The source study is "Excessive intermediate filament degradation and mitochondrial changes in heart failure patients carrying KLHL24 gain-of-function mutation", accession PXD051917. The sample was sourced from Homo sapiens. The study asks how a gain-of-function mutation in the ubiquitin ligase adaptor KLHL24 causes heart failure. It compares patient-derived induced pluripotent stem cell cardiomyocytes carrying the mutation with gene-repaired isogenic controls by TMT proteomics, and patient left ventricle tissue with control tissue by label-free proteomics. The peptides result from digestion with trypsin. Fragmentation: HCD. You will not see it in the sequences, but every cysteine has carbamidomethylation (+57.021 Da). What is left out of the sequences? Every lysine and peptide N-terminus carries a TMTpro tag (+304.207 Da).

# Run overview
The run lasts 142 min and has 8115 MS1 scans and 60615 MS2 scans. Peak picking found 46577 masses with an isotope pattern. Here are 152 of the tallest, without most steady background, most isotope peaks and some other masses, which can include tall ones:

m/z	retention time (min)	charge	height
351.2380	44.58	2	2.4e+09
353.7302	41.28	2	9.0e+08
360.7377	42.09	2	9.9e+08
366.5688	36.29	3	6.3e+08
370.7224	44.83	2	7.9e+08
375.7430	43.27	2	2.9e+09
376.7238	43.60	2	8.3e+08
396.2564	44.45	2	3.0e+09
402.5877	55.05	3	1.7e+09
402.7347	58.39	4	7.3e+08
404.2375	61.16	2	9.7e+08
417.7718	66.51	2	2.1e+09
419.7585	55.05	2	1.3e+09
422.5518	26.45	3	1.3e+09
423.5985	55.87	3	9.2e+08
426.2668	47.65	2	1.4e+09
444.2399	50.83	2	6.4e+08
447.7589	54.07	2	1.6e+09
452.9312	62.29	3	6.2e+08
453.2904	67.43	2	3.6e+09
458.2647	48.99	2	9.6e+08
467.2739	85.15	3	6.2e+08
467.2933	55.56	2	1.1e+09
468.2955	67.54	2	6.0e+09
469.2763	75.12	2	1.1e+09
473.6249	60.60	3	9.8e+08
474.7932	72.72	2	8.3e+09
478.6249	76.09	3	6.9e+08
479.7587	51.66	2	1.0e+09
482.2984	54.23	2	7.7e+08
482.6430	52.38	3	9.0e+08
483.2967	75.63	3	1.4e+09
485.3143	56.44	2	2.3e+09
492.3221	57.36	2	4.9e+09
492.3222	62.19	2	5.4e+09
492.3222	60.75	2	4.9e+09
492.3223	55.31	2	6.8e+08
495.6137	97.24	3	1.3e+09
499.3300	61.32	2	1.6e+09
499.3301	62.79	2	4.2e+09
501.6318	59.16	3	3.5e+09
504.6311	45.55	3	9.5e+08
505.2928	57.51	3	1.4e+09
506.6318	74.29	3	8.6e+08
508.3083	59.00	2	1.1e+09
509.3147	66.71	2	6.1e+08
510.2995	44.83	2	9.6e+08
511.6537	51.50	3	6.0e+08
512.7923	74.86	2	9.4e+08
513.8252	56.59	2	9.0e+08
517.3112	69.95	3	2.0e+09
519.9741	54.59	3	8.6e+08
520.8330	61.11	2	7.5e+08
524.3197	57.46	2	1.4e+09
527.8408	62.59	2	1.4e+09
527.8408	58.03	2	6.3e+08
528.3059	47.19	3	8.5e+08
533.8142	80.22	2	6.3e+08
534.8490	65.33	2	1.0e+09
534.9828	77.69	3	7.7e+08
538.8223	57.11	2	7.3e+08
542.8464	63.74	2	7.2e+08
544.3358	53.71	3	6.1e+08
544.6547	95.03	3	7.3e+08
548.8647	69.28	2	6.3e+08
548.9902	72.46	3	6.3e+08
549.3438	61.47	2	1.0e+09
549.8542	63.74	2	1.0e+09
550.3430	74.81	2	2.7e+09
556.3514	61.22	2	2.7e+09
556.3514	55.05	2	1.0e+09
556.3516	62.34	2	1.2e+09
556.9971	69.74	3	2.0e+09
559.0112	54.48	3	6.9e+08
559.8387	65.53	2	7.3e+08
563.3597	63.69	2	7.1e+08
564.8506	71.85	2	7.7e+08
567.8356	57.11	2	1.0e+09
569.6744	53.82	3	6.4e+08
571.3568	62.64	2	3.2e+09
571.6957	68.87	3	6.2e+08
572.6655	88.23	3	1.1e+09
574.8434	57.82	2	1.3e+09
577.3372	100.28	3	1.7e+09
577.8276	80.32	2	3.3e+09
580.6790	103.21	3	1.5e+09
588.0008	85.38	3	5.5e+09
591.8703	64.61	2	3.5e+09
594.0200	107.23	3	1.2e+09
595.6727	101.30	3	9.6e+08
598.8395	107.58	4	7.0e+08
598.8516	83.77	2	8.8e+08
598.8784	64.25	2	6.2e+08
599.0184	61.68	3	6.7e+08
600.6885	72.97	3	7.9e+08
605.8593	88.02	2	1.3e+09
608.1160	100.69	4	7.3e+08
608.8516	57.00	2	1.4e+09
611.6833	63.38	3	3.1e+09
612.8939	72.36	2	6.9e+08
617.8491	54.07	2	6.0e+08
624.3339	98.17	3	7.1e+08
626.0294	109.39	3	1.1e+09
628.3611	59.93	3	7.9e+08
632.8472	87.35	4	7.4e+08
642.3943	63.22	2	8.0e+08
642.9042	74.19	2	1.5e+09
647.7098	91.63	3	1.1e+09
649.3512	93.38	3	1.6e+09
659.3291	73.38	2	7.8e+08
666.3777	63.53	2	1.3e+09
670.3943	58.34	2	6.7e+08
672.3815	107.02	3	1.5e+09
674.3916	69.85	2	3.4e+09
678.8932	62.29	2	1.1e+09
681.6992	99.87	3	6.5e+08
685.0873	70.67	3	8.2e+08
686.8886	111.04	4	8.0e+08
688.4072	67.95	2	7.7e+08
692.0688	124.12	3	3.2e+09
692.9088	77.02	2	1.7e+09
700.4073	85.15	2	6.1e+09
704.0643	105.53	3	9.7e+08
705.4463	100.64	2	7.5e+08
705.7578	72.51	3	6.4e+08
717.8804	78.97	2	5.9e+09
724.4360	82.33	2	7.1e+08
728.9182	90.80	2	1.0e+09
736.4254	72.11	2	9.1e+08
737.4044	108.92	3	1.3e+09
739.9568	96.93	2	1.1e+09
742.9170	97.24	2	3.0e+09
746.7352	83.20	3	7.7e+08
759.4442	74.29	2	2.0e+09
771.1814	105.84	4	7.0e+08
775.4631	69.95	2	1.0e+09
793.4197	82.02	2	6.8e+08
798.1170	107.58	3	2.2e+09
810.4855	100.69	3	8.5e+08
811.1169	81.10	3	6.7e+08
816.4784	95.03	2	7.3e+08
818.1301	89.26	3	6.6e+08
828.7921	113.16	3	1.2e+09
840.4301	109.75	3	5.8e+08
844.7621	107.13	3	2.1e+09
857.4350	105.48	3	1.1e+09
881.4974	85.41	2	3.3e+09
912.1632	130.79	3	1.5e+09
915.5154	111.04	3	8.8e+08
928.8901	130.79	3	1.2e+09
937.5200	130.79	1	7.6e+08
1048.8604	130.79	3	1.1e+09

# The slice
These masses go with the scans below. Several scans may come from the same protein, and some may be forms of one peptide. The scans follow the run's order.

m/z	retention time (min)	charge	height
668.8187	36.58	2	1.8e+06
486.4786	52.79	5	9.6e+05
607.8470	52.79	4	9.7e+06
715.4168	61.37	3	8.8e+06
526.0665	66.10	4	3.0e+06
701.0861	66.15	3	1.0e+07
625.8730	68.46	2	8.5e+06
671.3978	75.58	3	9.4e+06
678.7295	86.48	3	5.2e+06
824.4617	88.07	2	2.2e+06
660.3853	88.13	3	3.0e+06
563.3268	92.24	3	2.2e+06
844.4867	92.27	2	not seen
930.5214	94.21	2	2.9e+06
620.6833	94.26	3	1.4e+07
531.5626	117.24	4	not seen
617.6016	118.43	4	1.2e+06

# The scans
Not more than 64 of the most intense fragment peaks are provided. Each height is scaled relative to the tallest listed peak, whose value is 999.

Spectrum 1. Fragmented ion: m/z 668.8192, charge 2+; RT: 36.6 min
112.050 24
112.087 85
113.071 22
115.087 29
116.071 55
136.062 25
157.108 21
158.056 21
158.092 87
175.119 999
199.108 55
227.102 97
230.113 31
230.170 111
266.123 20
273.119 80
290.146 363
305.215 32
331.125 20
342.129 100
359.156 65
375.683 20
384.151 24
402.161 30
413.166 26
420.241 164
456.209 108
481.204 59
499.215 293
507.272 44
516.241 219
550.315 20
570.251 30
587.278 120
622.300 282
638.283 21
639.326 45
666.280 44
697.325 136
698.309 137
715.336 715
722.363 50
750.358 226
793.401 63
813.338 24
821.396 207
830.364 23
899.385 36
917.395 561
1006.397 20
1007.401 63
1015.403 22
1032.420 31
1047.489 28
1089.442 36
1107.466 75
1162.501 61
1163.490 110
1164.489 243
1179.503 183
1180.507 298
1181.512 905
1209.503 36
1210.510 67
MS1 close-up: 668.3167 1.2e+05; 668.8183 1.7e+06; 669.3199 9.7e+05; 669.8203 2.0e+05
What it could be:
1. DSDQAPEDR	confident, 99%
Fragment assignments:
ion	m/z
y1	175.119
y2	290.146
y4	516.241
y5	587.278
y6	715.336
y7	830.364
y8	917.395
b1	420.241
b2	507.272
b3	622.300
b4	750.358
b5	821.396
b7	1047.489
y1-H2O	157.108
y1-NH3	158.092
y2-NH3	273.119
y3-NH3	402.161
y4-NH3	499.215
y5-NH3	570.251
y6-H2O	697.325
y6-NH3	698.309
y7-NH3	813.338
y8-H2O	899.385
a4	722.363
a5	793.401
internal-PE-CO	199.108
internal-PE	227.102
internal-SDQ	331.125
internal-PED	342.129
internal-APED	413.166
imm(R-NH3)	112.087
intact tag	305.215

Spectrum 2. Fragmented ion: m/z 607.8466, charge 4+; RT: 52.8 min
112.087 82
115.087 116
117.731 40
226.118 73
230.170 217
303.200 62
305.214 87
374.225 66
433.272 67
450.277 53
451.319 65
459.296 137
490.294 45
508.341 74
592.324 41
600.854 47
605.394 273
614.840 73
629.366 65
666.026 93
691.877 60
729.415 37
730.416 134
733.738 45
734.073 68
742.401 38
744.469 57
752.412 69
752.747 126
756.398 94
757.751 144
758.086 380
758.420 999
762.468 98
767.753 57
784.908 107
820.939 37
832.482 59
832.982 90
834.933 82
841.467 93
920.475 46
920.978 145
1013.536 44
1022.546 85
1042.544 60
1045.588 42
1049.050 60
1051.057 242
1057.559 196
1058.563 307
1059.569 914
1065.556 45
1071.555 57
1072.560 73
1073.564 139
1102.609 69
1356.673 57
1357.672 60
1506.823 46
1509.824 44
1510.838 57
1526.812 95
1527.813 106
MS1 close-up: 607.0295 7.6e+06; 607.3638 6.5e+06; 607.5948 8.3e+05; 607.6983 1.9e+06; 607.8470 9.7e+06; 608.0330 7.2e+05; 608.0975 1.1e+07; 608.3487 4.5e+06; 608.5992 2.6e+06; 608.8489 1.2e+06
What it could be:
1. QGTRPQAQGPGEGVRPGK	confident, 99%
Fragment assignments:
ion	m/z
y1	451.319
y2	508.341
y3	605.394
y3 2+	303.200
y6 2+	459.296
y9 2+	600.854
y10 2+	629.366
y14 2+	841.467
b1	433.272
b2	490.294
b4 2+	374.225
b9 2+	614.840
b11 2+	691.877
b12 2+	756.398
b13 2+	784.908
y4-NH3	744.469
b4-NH3	730.416
imm(R-NH3)	112.087
intact tag	305.214

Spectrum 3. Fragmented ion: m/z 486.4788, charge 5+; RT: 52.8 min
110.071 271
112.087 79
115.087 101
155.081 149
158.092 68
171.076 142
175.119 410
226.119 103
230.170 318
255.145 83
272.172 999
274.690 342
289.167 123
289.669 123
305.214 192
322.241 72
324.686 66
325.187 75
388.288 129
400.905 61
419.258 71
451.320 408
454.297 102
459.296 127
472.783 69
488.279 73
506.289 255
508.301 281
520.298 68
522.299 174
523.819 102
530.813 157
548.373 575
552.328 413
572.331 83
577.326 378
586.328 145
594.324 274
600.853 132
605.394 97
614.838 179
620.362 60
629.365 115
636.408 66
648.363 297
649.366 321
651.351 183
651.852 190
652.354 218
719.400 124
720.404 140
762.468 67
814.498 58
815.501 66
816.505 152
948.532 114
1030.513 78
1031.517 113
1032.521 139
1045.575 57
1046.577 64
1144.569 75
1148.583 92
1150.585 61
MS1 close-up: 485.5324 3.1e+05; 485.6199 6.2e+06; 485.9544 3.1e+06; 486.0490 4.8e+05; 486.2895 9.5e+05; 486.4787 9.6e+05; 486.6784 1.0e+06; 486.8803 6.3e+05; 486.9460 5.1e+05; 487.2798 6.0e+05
Same neutral mass as scan 2, at another charge and at about the same time. Recurring here: that scan's b9 2+, y1, y3, y6 2+, y9 2+ and y10 2+.
What it could be:
1. QGTRPQAQGPGEGVRPGK	fairly confident, 90%
Fragment assignments:
ion	m/z
y1	451.320
y3	605.394
y6 2+	459.296
y7 2+	523.819
y8 2+	552.328
y9 2+	600.853
y9 3+	400.905
y10 2+	629.365
b7 2+	522.299
b8 2+	586.328
b9 2+	614.838
y10-H2O 2+	620.362
y12-NH3 2+	720.404
b8-H2O 2+	577.326
imm(R-NH3)	112.087
intact tag	305.214

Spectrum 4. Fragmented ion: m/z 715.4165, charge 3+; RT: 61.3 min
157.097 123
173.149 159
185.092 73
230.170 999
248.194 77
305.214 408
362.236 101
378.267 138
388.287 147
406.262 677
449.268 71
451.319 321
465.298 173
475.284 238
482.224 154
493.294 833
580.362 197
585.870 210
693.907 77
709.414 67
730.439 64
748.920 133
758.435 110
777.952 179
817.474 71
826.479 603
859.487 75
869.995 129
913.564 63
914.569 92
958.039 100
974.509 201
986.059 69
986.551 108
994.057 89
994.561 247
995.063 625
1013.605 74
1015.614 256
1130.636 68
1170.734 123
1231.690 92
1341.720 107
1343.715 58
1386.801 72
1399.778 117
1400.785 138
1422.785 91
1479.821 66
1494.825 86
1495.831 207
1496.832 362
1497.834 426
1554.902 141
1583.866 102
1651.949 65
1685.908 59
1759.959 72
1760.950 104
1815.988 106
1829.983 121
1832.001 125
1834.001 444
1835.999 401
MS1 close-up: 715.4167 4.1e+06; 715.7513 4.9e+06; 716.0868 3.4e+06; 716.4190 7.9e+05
What it could be:
1. TSPPATDTGKEK	confident, 99%
Fragment assignments:
ion	m/z
y1	451.319
y2	580.362
y5	1170.734
y5 2+	585.870
y7	1386.801
y7 2+	693.907
y9	1554.902
y9 2+	777.952
y10	1651.949
y10 2+	826.479
y11 2+	869.995
b1	406.262
b2	493.294
b5	758.435
b6	859.487
b7	974.509
y10-H2O 2+	817.474
b2-H2O	475.284
a1	378.267
a2	465.298
a5	730.439
precursor-H2O 3+	709.414
internal-PPATD	482.224
intact tag	305.214

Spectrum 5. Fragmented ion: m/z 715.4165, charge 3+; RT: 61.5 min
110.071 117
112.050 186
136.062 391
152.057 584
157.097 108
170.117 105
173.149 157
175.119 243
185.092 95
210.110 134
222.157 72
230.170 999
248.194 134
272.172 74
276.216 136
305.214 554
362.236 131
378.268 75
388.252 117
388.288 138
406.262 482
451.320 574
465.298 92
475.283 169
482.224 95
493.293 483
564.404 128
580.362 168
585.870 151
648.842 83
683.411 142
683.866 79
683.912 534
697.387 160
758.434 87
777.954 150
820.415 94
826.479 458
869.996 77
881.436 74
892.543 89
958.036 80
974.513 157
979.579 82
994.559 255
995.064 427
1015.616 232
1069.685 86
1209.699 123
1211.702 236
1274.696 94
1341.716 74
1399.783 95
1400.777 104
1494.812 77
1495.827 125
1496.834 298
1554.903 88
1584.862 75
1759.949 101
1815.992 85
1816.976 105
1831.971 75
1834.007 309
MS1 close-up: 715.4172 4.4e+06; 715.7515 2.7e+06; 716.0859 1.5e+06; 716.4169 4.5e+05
Same precursor as scan 4 and at about the same time. Shared peaks include scan 4's b7, y1, y2, y5 2+, y9, y9 2+, y10 2+ and y11 2+.
What it could be:
1. TSPPATDTGKEK	confident, 99%
Fragment assignments:
ion	m/z
y1	451.320
y2	580.362
y4	1069.685
y5 2+	585.870
y9	1554.903
y9 2+	777.954
y10 2+	826.479
y11 2+	869.996
b1	406.262
b2	493.293
b5	758.434
b7	974.513
b2-H2O	475.283
a1	378.268
a2	465.298
internal-PPATD	482.224
intact tag	305.214

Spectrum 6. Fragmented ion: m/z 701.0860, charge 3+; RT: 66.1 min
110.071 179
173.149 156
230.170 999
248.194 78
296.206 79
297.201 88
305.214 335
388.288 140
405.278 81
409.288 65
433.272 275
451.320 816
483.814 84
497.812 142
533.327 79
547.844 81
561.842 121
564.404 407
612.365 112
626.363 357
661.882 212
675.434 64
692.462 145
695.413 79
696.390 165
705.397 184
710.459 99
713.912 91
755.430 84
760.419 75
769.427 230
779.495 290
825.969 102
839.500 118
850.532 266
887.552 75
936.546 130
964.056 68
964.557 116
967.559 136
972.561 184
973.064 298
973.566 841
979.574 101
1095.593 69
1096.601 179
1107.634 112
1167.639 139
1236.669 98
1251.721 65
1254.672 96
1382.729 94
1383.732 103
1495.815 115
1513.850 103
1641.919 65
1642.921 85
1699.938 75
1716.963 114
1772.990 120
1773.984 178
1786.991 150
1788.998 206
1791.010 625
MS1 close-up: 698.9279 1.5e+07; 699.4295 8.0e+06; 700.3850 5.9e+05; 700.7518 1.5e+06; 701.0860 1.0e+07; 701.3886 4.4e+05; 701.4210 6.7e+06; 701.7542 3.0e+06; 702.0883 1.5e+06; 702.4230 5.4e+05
What it could be:
1. QKEQEASQLK	confident, 99%
Fragment assignments:
ion	m/z
y1	451.320
y2	564.404
y3	692.462
y4	779.495
y5	850.532
y6	979.574
y7	1107.634
y8	1236.669
b1	433.272
b3 2+	497.812
b4 2+	561.842
b5	1251.721
b5 2+	626.363
b6 2+	661.882
b7 2+	705.397
b8 2+	769.427
b9 2+	825.969
y3-NH3	675.434
b7-H2O 2+	696.390
b8-H2O 2+	760.419
a1	405.278
precursor-NH3 3+	695.413
intact tag	305.214

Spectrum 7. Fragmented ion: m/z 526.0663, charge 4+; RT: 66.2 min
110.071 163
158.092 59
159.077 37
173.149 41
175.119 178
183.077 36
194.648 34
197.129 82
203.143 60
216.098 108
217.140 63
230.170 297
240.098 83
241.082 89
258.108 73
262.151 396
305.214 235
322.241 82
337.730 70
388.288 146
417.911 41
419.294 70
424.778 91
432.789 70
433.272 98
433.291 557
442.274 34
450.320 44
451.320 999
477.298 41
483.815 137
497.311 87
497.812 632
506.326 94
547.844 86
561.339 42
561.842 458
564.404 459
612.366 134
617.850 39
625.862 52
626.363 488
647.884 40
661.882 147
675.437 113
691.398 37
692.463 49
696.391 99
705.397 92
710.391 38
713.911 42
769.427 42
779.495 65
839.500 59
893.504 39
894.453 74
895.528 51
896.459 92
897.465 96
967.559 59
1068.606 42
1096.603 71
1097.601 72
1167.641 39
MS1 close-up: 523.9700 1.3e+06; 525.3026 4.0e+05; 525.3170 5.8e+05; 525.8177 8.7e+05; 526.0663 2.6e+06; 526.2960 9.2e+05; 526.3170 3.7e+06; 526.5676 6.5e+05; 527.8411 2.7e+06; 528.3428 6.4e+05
The same neutral mass as scan 6, in a different charge state and at about the same time. Recurring here: scan 6's b5 2+, b6 2+, b7 2+, b8 2+, y1, y2, y3 and y4.
What it could be:
1. QKEQEASQLK	confident, 99%
Fragment assignments:
ion	m/z
y1	451.320
y2	564.404
y3	692.463
y4	779.495
b1	433.272
b2 2+	433.291
b3 2+	497.812
b4 2+	561.842
b5 2+	626.363
b6 2+	661.882
b7 2+	705.397
b8 2+	769.427
y3-NH3	675.437
b2-NH3 2+	424.778
b5-NH3 2+	617.850
b7-H2O 2+	696.391
internal-AS	159.077
internal-SQ	216.098
internal-EQ-H2O	240.098
internal-EQ	258.108
intact tag	305.214

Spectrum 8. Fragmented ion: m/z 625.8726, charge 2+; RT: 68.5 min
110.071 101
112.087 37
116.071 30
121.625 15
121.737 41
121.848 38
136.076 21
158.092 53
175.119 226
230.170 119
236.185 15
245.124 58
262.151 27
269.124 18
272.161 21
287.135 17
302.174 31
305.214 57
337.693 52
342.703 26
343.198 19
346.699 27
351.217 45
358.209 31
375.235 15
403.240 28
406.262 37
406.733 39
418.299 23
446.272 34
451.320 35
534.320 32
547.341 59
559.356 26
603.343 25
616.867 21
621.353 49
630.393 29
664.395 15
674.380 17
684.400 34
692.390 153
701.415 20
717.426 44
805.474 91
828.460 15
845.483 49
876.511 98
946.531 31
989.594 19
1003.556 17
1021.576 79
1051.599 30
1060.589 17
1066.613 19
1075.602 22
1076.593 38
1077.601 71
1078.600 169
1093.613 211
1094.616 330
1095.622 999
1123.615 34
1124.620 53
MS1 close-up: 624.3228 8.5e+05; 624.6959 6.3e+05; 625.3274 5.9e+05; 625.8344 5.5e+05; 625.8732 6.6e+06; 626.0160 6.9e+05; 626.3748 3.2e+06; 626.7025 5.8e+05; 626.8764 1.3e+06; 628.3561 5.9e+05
What it could be:
1. TQSALALSR	confident, 99%
Fragment assignments:
ion	m/z
y1	175.119
y2	262.151
y3	375.235
y4	446.272
y5	559.356
y6	630.393
y7	717.426
y8	845.483
b1	406.262
b2	534.320
b3	621.353
b4	692.390
b5	805.474
b6	876.511
b7	989.594
y1-NH3	158.092
y2-NH3	245.124
y3-NH3	358.209
y8-NH3	828.460
b3-H2O	603.343
b4-H2O	674.380
a4	664.395
precursor-H2O 2+	616.867
internal-QSA-H2O	269.124
internal-SAL	272.161
internal-QSA	287.135
internal-SALA	343.198
imm(R-NH3)	112.087
intact tag	305.214

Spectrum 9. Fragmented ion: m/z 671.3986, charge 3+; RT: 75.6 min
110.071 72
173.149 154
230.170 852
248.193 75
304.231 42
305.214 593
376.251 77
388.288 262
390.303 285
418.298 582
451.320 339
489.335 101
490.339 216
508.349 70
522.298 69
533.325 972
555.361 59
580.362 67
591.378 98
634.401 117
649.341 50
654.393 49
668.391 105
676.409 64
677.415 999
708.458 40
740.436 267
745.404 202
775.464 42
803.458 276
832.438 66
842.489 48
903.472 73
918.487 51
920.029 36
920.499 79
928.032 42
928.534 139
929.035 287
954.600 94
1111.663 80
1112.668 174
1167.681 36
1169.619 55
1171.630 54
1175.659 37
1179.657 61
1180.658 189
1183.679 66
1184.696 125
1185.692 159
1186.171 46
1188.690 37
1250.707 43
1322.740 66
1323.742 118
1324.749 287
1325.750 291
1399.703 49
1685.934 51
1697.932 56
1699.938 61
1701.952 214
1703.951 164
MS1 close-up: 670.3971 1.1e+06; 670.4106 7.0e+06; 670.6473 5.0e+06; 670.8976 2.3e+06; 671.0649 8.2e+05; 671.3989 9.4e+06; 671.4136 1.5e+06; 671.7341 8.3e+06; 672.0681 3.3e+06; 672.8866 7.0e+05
What it could be:
1. LDPDSAKPEK	confident, 99%
Fragment assignments:
ion	m/z
y1	451.320
y2	580.362
y3	677.415
y4 2+	555.361
y6 2+	634.401
y8 2+	740.436
b1	418.298
b2	533.325
b4	745.404
b5	832.438
b6	903.472
b7 2+	668.391
a1	390.303
internal-SAK	591.378
internal-PDSAK	803.458
intact tag	305.214

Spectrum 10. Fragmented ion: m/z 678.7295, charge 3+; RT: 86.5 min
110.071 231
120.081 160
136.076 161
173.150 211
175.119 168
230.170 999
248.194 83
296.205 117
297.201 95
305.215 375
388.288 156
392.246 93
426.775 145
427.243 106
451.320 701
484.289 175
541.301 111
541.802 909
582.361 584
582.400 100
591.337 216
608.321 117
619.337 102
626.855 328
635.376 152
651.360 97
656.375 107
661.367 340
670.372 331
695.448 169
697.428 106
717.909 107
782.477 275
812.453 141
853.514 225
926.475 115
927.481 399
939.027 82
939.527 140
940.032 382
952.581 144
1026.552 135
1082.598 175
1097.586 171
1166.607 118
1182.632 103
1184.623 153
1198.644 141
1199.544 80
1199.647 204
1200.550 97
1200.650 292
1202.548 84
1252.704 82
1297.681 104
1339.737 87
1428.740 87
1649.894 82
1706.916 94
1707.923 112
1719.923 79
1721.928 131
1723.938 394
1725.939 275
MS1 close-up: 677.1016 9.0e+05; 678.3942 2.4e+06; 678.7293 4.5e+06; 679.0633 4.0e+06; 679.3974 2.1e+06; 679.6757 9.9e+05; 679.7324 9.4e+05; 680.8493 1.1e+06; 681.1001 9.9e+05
What it could be:
1. KDDDVASIMK	confident, 99%
Fragment assignments:
ion	m/z
y1	451.320
y2	582.361
y3	695.448
y4	782.477
y5	853.514
y6	952.581
y8	1182.632
b2 2+	426.775
b3 2+	484.289
b4	1082.598
b4 2+	541.802
b5 2+	591.337
b6	1252.704
b6 2+	626.855
b7	1339.737
b7 2+	670.372
b7-H2O 2+	661.367
b8-H2O 2+	717.909
intact tag	305.215

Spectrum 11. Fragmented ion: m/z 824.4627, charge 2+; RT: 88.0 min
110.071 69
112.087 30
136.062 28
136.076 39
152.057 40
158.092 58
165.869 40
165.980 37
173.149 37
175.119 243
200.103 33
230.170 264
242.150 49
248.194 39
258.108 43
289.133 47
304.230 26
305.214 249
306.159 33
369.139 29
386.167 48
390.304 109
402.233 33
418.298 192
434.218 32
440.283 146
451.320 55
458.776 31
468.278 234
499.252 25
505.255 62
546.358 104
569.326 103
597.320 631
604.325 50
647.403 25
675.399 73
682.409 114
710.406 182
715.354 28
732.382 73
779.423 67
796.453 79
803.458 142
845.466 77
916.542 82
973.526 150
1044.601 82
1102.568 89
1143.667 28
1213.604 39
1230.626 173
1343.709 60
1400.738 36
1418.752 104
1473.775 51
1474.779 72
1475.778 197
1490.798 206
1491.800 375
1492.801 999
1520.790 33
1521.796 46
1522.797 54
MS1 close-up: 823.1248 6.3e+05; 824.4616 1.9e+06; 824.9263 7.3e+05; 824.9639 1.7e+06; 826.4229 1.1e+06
What it could be:
1. LQEQLQVAQMR	confident, 99%
Fragment assignments:
ion	m/z
y1	175.119
y2	306.159
y3	434.218
y4	505.255
y5	604.325
y6	732.382
y7	845.466
y8	973.526
y9	1102.568
y10	1230.626
b1	418.298
b2	546.358
b3	675.399
b4	803.458
b5	916.542
b6	1044.601
b7	1143.667
y1-NH3	158.092
y2-NH3	289.133
y6-NH3	715.354
y10-NH3	1213.604
a1	390.304
a3	647.403
internal-QEQ	386.167
internal-QEQL	499.252
imm(R-NH3)	112.087
intact tag	305.214

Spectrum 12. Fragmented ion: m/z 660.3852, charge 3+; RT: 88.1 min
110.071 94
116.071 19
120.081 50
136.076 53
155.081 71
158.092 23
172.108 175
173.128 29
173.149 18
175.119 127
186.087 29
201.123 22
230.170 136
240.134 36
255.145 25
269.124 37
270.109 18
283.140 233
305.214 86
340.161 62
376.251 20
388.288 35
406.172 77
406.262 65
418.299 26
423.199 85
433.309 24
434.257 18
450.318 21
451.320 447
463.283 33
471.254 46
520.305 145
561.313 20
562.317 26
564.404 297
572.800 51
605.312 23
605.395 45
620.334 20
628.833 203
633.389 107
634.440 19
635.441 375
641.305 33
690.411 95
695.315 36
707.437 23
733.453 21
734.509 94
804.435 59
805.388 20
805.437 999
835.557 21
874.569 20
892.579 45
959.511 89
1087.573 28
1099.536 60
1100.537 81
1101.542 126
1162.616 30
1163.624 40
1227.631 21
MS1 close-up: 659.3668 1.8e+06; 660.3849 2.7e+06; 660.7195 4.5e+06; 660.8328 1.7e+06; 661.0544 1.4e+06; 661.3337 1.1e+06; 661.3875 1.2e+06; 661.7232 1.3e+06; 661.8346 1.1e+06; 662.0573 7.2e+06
What it could be:
1. TGGLGDPGQGTVALK	confident, 99%
Fragment assignments:
ion	m/z
y1	451.320
y2	564.404
y3	635.441
y4	734.509
y5	835.557
y6	892.579
b1	406.262
b2	463.283
b3	520.305
b4	633.389
b5	690.411
b6	805.437
b8	959.511
b9	1087.573
y1-H2O	433.309
y6-H2O	874.569
b11-H2O	1227.631
a4	605.395
internal-PG	155.081
internal-GQ-CO	158.092
internal-TV-CO	173.128
internal-GQ	186.087
internal-TV	201.123
internal-GDP	270.109
internal-PGQ	283.140
internal-PGQG	340.161
intact tag	305.214

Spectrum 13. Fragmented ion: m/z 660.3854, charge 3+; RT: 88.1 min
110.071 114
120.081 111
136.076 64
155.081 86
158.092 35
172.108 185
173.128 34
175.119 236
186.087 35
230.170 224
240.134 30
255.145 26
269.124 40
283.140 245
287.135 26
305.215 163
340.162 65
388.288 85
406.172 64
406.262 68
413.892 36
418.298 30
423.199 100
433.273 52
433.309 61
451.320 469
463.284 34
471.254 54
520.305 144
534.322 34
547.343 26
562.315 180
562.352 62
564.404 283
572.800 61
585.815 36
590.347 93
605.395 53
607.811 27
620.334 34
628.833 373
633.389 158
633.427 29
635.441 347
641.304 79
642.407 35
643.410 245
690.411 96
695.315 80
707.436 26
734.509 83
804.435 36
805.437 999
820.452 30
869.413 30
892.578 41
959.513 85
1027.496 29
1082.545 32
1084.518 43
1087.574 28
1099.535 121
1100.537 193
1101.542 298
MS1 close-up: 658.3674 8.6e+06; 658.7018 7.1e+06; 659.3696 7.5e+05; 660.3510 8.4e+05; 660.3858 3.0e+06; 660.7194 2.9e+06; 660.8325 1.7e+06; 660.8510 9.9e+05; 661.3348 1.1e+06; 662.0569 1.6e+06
The same precursor as scan 12 and at about the same time. The peaks in common include scan 12's b6, b8, b9, y1, y2, y3, y4 and y6.
What it could be:
1. TGGLGDPGQGTVALK	confident, 99%
Fragment assignments:
ion	m/z
y1	451.320
y2	564.404
y3	635.441
y4	734.509
y6	892.578
b1	406.262
b2	463.284
b3	520.305
b4	633.389
b5	690.411
b6	805.437
b8	959.513
b9	1087.574
y1-H2O	433.309
a4	605.395
internal-QGT-H2O	269.124
internal-PGQ	283.140
internal-QGT	287.135
internal-PGQG	340.162
intact tag	305.215

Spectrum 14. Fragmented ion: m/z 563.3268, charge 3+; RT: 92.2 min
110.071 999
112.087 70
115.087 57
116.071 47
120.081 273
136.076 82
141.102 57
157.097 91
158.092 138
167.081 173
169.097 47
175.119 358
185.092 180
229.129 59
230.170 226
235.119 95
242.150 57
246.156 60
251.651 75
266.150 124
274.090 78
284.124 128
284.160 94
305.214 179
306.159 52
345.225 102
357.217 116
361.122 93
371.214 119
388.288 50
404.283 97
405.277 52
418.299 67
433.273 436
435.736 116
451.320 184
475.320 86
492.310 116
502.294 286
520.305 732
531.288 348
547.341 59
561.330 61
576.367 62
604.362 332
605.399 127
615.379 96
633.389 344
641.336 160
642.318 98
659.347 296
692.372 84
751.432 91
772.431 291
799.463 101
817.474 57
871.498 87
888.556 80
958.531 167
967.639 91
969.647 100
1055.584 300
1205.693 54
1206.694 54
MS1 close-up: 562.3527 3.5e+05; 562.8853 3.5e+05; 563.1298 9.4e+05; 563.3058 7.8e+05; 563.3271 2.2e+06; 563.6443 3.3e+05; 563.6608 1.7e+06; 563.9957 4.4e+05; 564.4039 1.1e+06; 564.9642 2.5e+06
What it could be:
1. QSIPSVLQGEVAR	confident, 99%
Fragment assignments:
ion	m/z
y1	175.119
y2	246.156
y3	345.225
y5	531.288
y5 2+	266.150
y6	659.347
y7	772.431
y8	871.498
y9	958.531
y10	1055.584
b1	433.273
b2	520.305
b3	633.389
b5	817.474
y1-NH3	158.092
y2-NH3	229.129
y6-H2O	641.336
y6-NH3	642.318
b2-H2O	502.294
b3-H2O	615.379
b5-H2O	799.463
a1	405.277
a2	492.310
a3	605.399
internal-PS-CO	157.097
internal-PS-H2O	167.081
internal-PS	185.092
internal-LQ	242.150
internal-PSV	284.160
imm(R-NH3)	112.087
intact tag	305.214

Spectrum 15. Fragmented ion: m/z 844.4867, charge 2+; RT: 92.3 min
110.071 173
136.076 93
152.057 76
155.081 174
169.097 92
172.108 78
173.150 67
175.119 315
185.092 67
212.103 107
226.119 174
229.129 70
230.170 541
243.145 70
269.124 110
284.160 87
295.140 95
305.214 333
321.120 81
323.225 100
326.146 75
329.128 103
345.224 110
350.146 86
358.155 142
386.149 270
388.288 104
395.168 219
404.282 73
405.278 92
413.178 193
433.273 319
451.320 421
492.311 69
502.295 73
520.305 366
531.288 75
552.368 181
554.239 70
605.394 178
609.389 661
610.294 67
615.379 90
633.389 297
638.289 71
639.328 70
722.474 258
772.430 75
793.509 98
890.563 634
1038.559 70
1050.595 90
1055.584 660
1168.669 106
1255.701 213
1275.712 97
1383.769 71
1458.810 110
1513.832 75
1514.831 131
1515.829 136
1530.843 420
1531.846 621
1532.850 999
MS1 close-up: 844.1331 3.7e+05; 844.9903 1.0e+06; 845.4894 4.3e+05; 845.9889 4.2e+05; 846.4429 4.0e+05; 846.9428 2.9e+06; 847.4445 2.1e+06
The same neutral mass as scan 14, in a different charge state and at about the same time. Shared peaks include scan 14's b1, b2, b3, y1, y3, y5, y7 and y10.
What it could be:
1. QSIPSVLQGEVAR	confident, 99%
Fragment assignments:
ion	m/z
y1	175.119
y3	345.224
y5	531.288
y7	772.430
y10	1055.584
y11	1168.669
y12	1255.701
b1	433.273
b2	520.305
b3	633.389
y2-NH3	229.129
y10-NH3	1038.559
b2-H2O	502.295
b3-H2O	615.379
a1	405.278
a2	492.311
a3	605.394
internal-PSV	284.160
intact tag	305.214

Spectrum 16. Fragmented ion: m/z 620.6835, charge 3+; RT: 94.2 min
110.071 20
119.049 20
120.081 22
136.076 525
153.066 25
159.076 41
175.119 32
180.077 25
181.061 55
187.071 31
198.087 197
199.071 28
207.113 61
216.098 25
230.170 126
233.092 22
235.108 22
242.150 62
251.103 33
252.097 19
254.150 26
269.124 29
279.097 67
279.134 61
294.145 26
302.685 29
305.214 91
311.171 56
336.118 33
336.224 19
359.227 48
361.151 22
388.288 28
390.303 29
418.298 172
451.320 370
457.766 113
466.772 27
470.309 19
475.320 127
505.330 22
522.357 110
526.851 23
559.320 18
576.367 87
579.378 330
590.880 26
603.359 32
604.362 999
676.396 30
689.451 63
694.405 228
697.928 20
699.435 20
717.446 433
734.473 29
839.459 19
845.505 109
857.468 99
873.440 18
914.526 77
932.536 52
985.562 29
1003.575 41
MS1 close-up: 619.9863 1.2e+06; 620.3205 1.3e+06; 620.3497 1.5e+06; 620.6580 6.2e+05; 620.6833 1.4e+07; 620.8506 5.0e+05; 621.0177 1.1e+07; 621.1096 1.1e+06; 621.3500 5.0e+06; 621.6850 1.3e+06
What it could be:
1. LGELQSAYDGAK	confident, 99%
Fragment assignments:
ion	m/z
y1	451.320
y2	522.357
y3	579.378
y4	694.405
y5	857.468
b1	418.298
b2	475.320
b3	604.362
b4	717.446
b5	845.505
b6	932.536
b7	1003.575
y2-NH3	505.330
y4-H2O	676.396
y5-H2O	839.459
b4-H2O	699.435
b6-H2O	914.526
b7-H2O	985.562
a1	390.303
a3	576.367
a4	689.451
internal-SA	159.076
internal-GE	187.071
internal-QS-H2O	198.087
internal-AY-CO	207.113
internal-QS	216.098
internal-AY	235.108
internal-LQ	242.150
internal-YD-CO	251.103
internal-YD	279.097
internal-YDG	336.118
imm(Y)	136.076
intact tag	305.214

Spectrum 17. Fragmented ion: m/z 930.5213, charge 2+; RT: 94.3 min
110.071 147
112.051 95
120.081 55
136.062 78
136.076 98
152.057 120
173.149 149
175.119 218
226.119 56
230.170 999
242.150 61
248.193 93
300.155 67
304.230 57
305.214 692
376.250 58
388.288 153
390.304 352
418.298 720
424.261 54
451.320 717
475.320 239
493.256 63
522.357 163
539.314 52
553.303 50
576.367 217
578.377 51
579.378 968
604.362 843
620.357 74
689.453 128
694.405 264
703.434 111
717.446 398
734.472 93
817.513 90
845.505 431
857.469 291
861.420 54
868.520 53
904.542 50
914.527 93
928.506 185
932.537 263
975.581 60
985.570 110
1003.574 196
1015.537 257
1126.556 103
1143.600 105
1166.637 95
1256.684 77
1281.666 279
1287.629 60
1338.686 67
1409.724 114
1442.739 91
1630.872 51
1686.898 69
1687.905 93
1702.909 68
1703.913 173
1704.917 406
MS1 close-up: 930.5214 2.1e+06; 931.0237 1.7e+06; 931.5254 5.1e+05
Same neutral mass as scan 16, at another charge and at about the same time. Shared peaks include that scan's b5, b6, b7, y1, y2, y3, y4 and y5.
What it could be:
1. LGELQSAYDGAK	confident, 99%
Fragment assignments:
ion	m/z
y1	451.320
y2	522.357
y3	579.378
y4	694.405
y5	857.469
y6	928.506
y7	1015.537
y8	1143.600
y9	1256.684
y11	1442.739
b1	418.298
b2	475.320
b3	604.362
b4	717.446
b5	845.505
b6	932.537
b7	1003.574
b8	1166.637
b9	1281.666
b10	1338.686
b11	1409.724
b6-H2O	914.527
b7-H2O	985.570
a1	390.304
a3	576.367
a4	689.453
a5	817.513
a6	904.542
a7	975.581
internal-LQ	242.150
internal-GEL	300.155
imm(Y)	136.076
intact tag	305.214

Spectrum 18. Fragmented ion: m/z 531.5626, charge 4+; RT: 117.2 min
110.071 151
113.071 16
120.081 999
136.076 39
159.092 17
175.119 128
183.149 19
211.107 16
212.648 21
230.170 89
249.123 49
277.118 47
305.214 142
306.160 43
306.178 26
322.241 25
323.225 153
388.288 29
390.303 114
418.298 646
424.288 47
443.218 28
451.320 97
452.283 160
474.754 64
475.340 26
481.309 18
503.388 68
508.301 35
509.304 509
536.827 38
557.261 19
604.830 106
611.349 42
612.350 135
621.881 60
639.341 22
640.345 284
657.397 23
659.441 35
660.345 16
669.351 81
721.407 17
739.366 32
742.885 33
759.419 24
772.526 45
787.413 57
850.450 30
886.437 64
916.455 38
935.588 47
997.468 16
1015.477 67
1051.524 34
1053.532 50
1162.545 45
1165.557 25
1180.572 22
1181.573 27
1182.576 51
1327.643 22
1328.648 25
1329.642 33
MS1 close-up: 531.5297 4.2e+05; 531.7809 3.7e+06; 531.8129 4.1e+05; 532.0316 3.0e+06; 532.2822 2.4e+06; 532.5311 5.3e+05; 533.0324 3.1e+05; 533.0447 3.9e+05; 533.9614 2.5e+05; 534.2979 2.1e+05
What it could be:
1. VLAAIYHLGAAGACK	fairly confident, 85%
Fragment assignments:
ion	m/z
y1	451.320
y2	611.349
y2 2+	306.178
b4	659.441
b5	772.526
b6	935.588
b7 2+	536.827
b9 2+	621.881
b10 2+	657.397
imm(H)	110.071
imm(Y)	136.076
intact tag	305.214

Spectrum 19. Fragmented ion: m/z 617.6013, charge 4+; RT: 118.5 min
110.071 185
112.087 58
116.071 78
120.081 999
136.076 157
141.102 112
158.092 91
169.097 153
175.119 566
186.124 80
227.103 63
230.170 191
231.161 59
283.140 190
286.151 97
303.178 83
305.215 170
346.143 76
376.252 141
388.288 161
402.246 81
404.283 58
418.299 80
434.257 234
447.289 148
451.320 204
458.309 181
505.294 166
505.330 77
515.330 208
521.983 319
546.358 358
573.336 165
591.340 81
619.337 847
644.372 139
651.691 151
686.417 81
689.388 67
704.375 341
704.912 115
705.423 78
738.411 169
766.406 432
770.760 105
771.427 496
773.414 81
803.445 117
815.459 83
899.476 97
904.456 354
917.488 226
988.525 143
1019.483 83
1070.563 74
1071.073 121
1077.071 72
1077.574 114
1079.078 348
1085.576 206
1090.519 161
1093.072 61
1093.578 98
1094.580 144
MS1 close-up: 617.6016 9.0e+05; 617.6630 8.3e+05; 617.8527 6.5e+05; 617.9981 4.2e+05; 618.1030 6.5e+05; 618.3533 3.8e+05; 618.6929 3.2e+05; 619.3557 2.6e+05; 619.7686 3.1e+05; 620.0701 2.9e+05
What it could be:
1. RLEELKADMEELVQR	confident, 99%
Fragment assignments:
ion	m/z
y1	175.119
y2	303.178
y3	402.246
y4	515.330
y5	644.372
y6	773.414
y7	904.456
y8	1019.483
y9	1090.519
b1 2+	231.161
b8 3+	521.983
b11 3+	651.691
b12 3+	689.388
y1-NH3	158.092
y2-NH3	286.151
b3-NH3	686.417
b4-NH3	815.459
imm(R-NH3)	112.087
intact tag	305.215

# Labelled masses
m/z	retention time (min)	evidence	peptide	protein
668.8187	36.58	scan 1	DSDQAPEDR	MYO18B
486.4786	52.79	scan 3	QGTRPQAQGPGEGVRPGK	MYO18B
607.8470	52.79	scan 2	QGTRPQAQGPGEGVRPGK	MYO18B
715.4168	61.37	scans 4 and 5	TSPPATDTGKEK	MYO18B
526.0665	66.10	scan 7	QKEQEASQLK	MYO18B
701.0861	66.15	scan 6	QKEQEASQLK	MYO18B
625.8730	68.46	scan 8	TQSALALSR	MYO18B
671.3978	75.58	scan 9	LDPDSAKPEK	MYO18B
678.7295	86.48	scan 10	KDDDVASIMK	MYO18B
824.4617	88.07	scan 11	LQEQLQVAQMR	MYO18B
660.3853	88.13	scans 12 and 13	TGGLGDPGQGTVALK	MYO18B
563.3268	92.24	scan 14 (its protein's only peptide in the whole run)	QSIPSVLQGEVAR	MED15 (rests on one peptide)
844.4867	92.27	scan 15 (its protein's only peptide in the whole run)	QSIPSVLQGEVAR	MED15 (rests on one peptide)
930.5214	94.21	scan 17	LGELQSAYDGAK	MYO18B
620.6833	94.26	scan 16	LGELQSAYDGAK	MYO18B
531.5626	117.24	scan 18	VLAAIYHLGAAGACK	MYO18B
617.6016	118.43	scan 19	RLEELKADMEELVQR	MYO18B

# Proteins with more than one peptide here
- Scans 1, 2, 3, 4, 5, 6, 7, 8, 9, 10, 11, 12, 13, 16, 17, 18 and 19: 12 peptides of Unconventional myosin-XVIIIb (MYO18B, Q8IUG5). These scans cover residues 160-169, 180-191, 218-232, 264-281, 501-509, 826-840, 1557-1568, 1650-1659, 1941-1951, 2027-2041, 2168-2176 and 2553-2562 of its 2567 residues.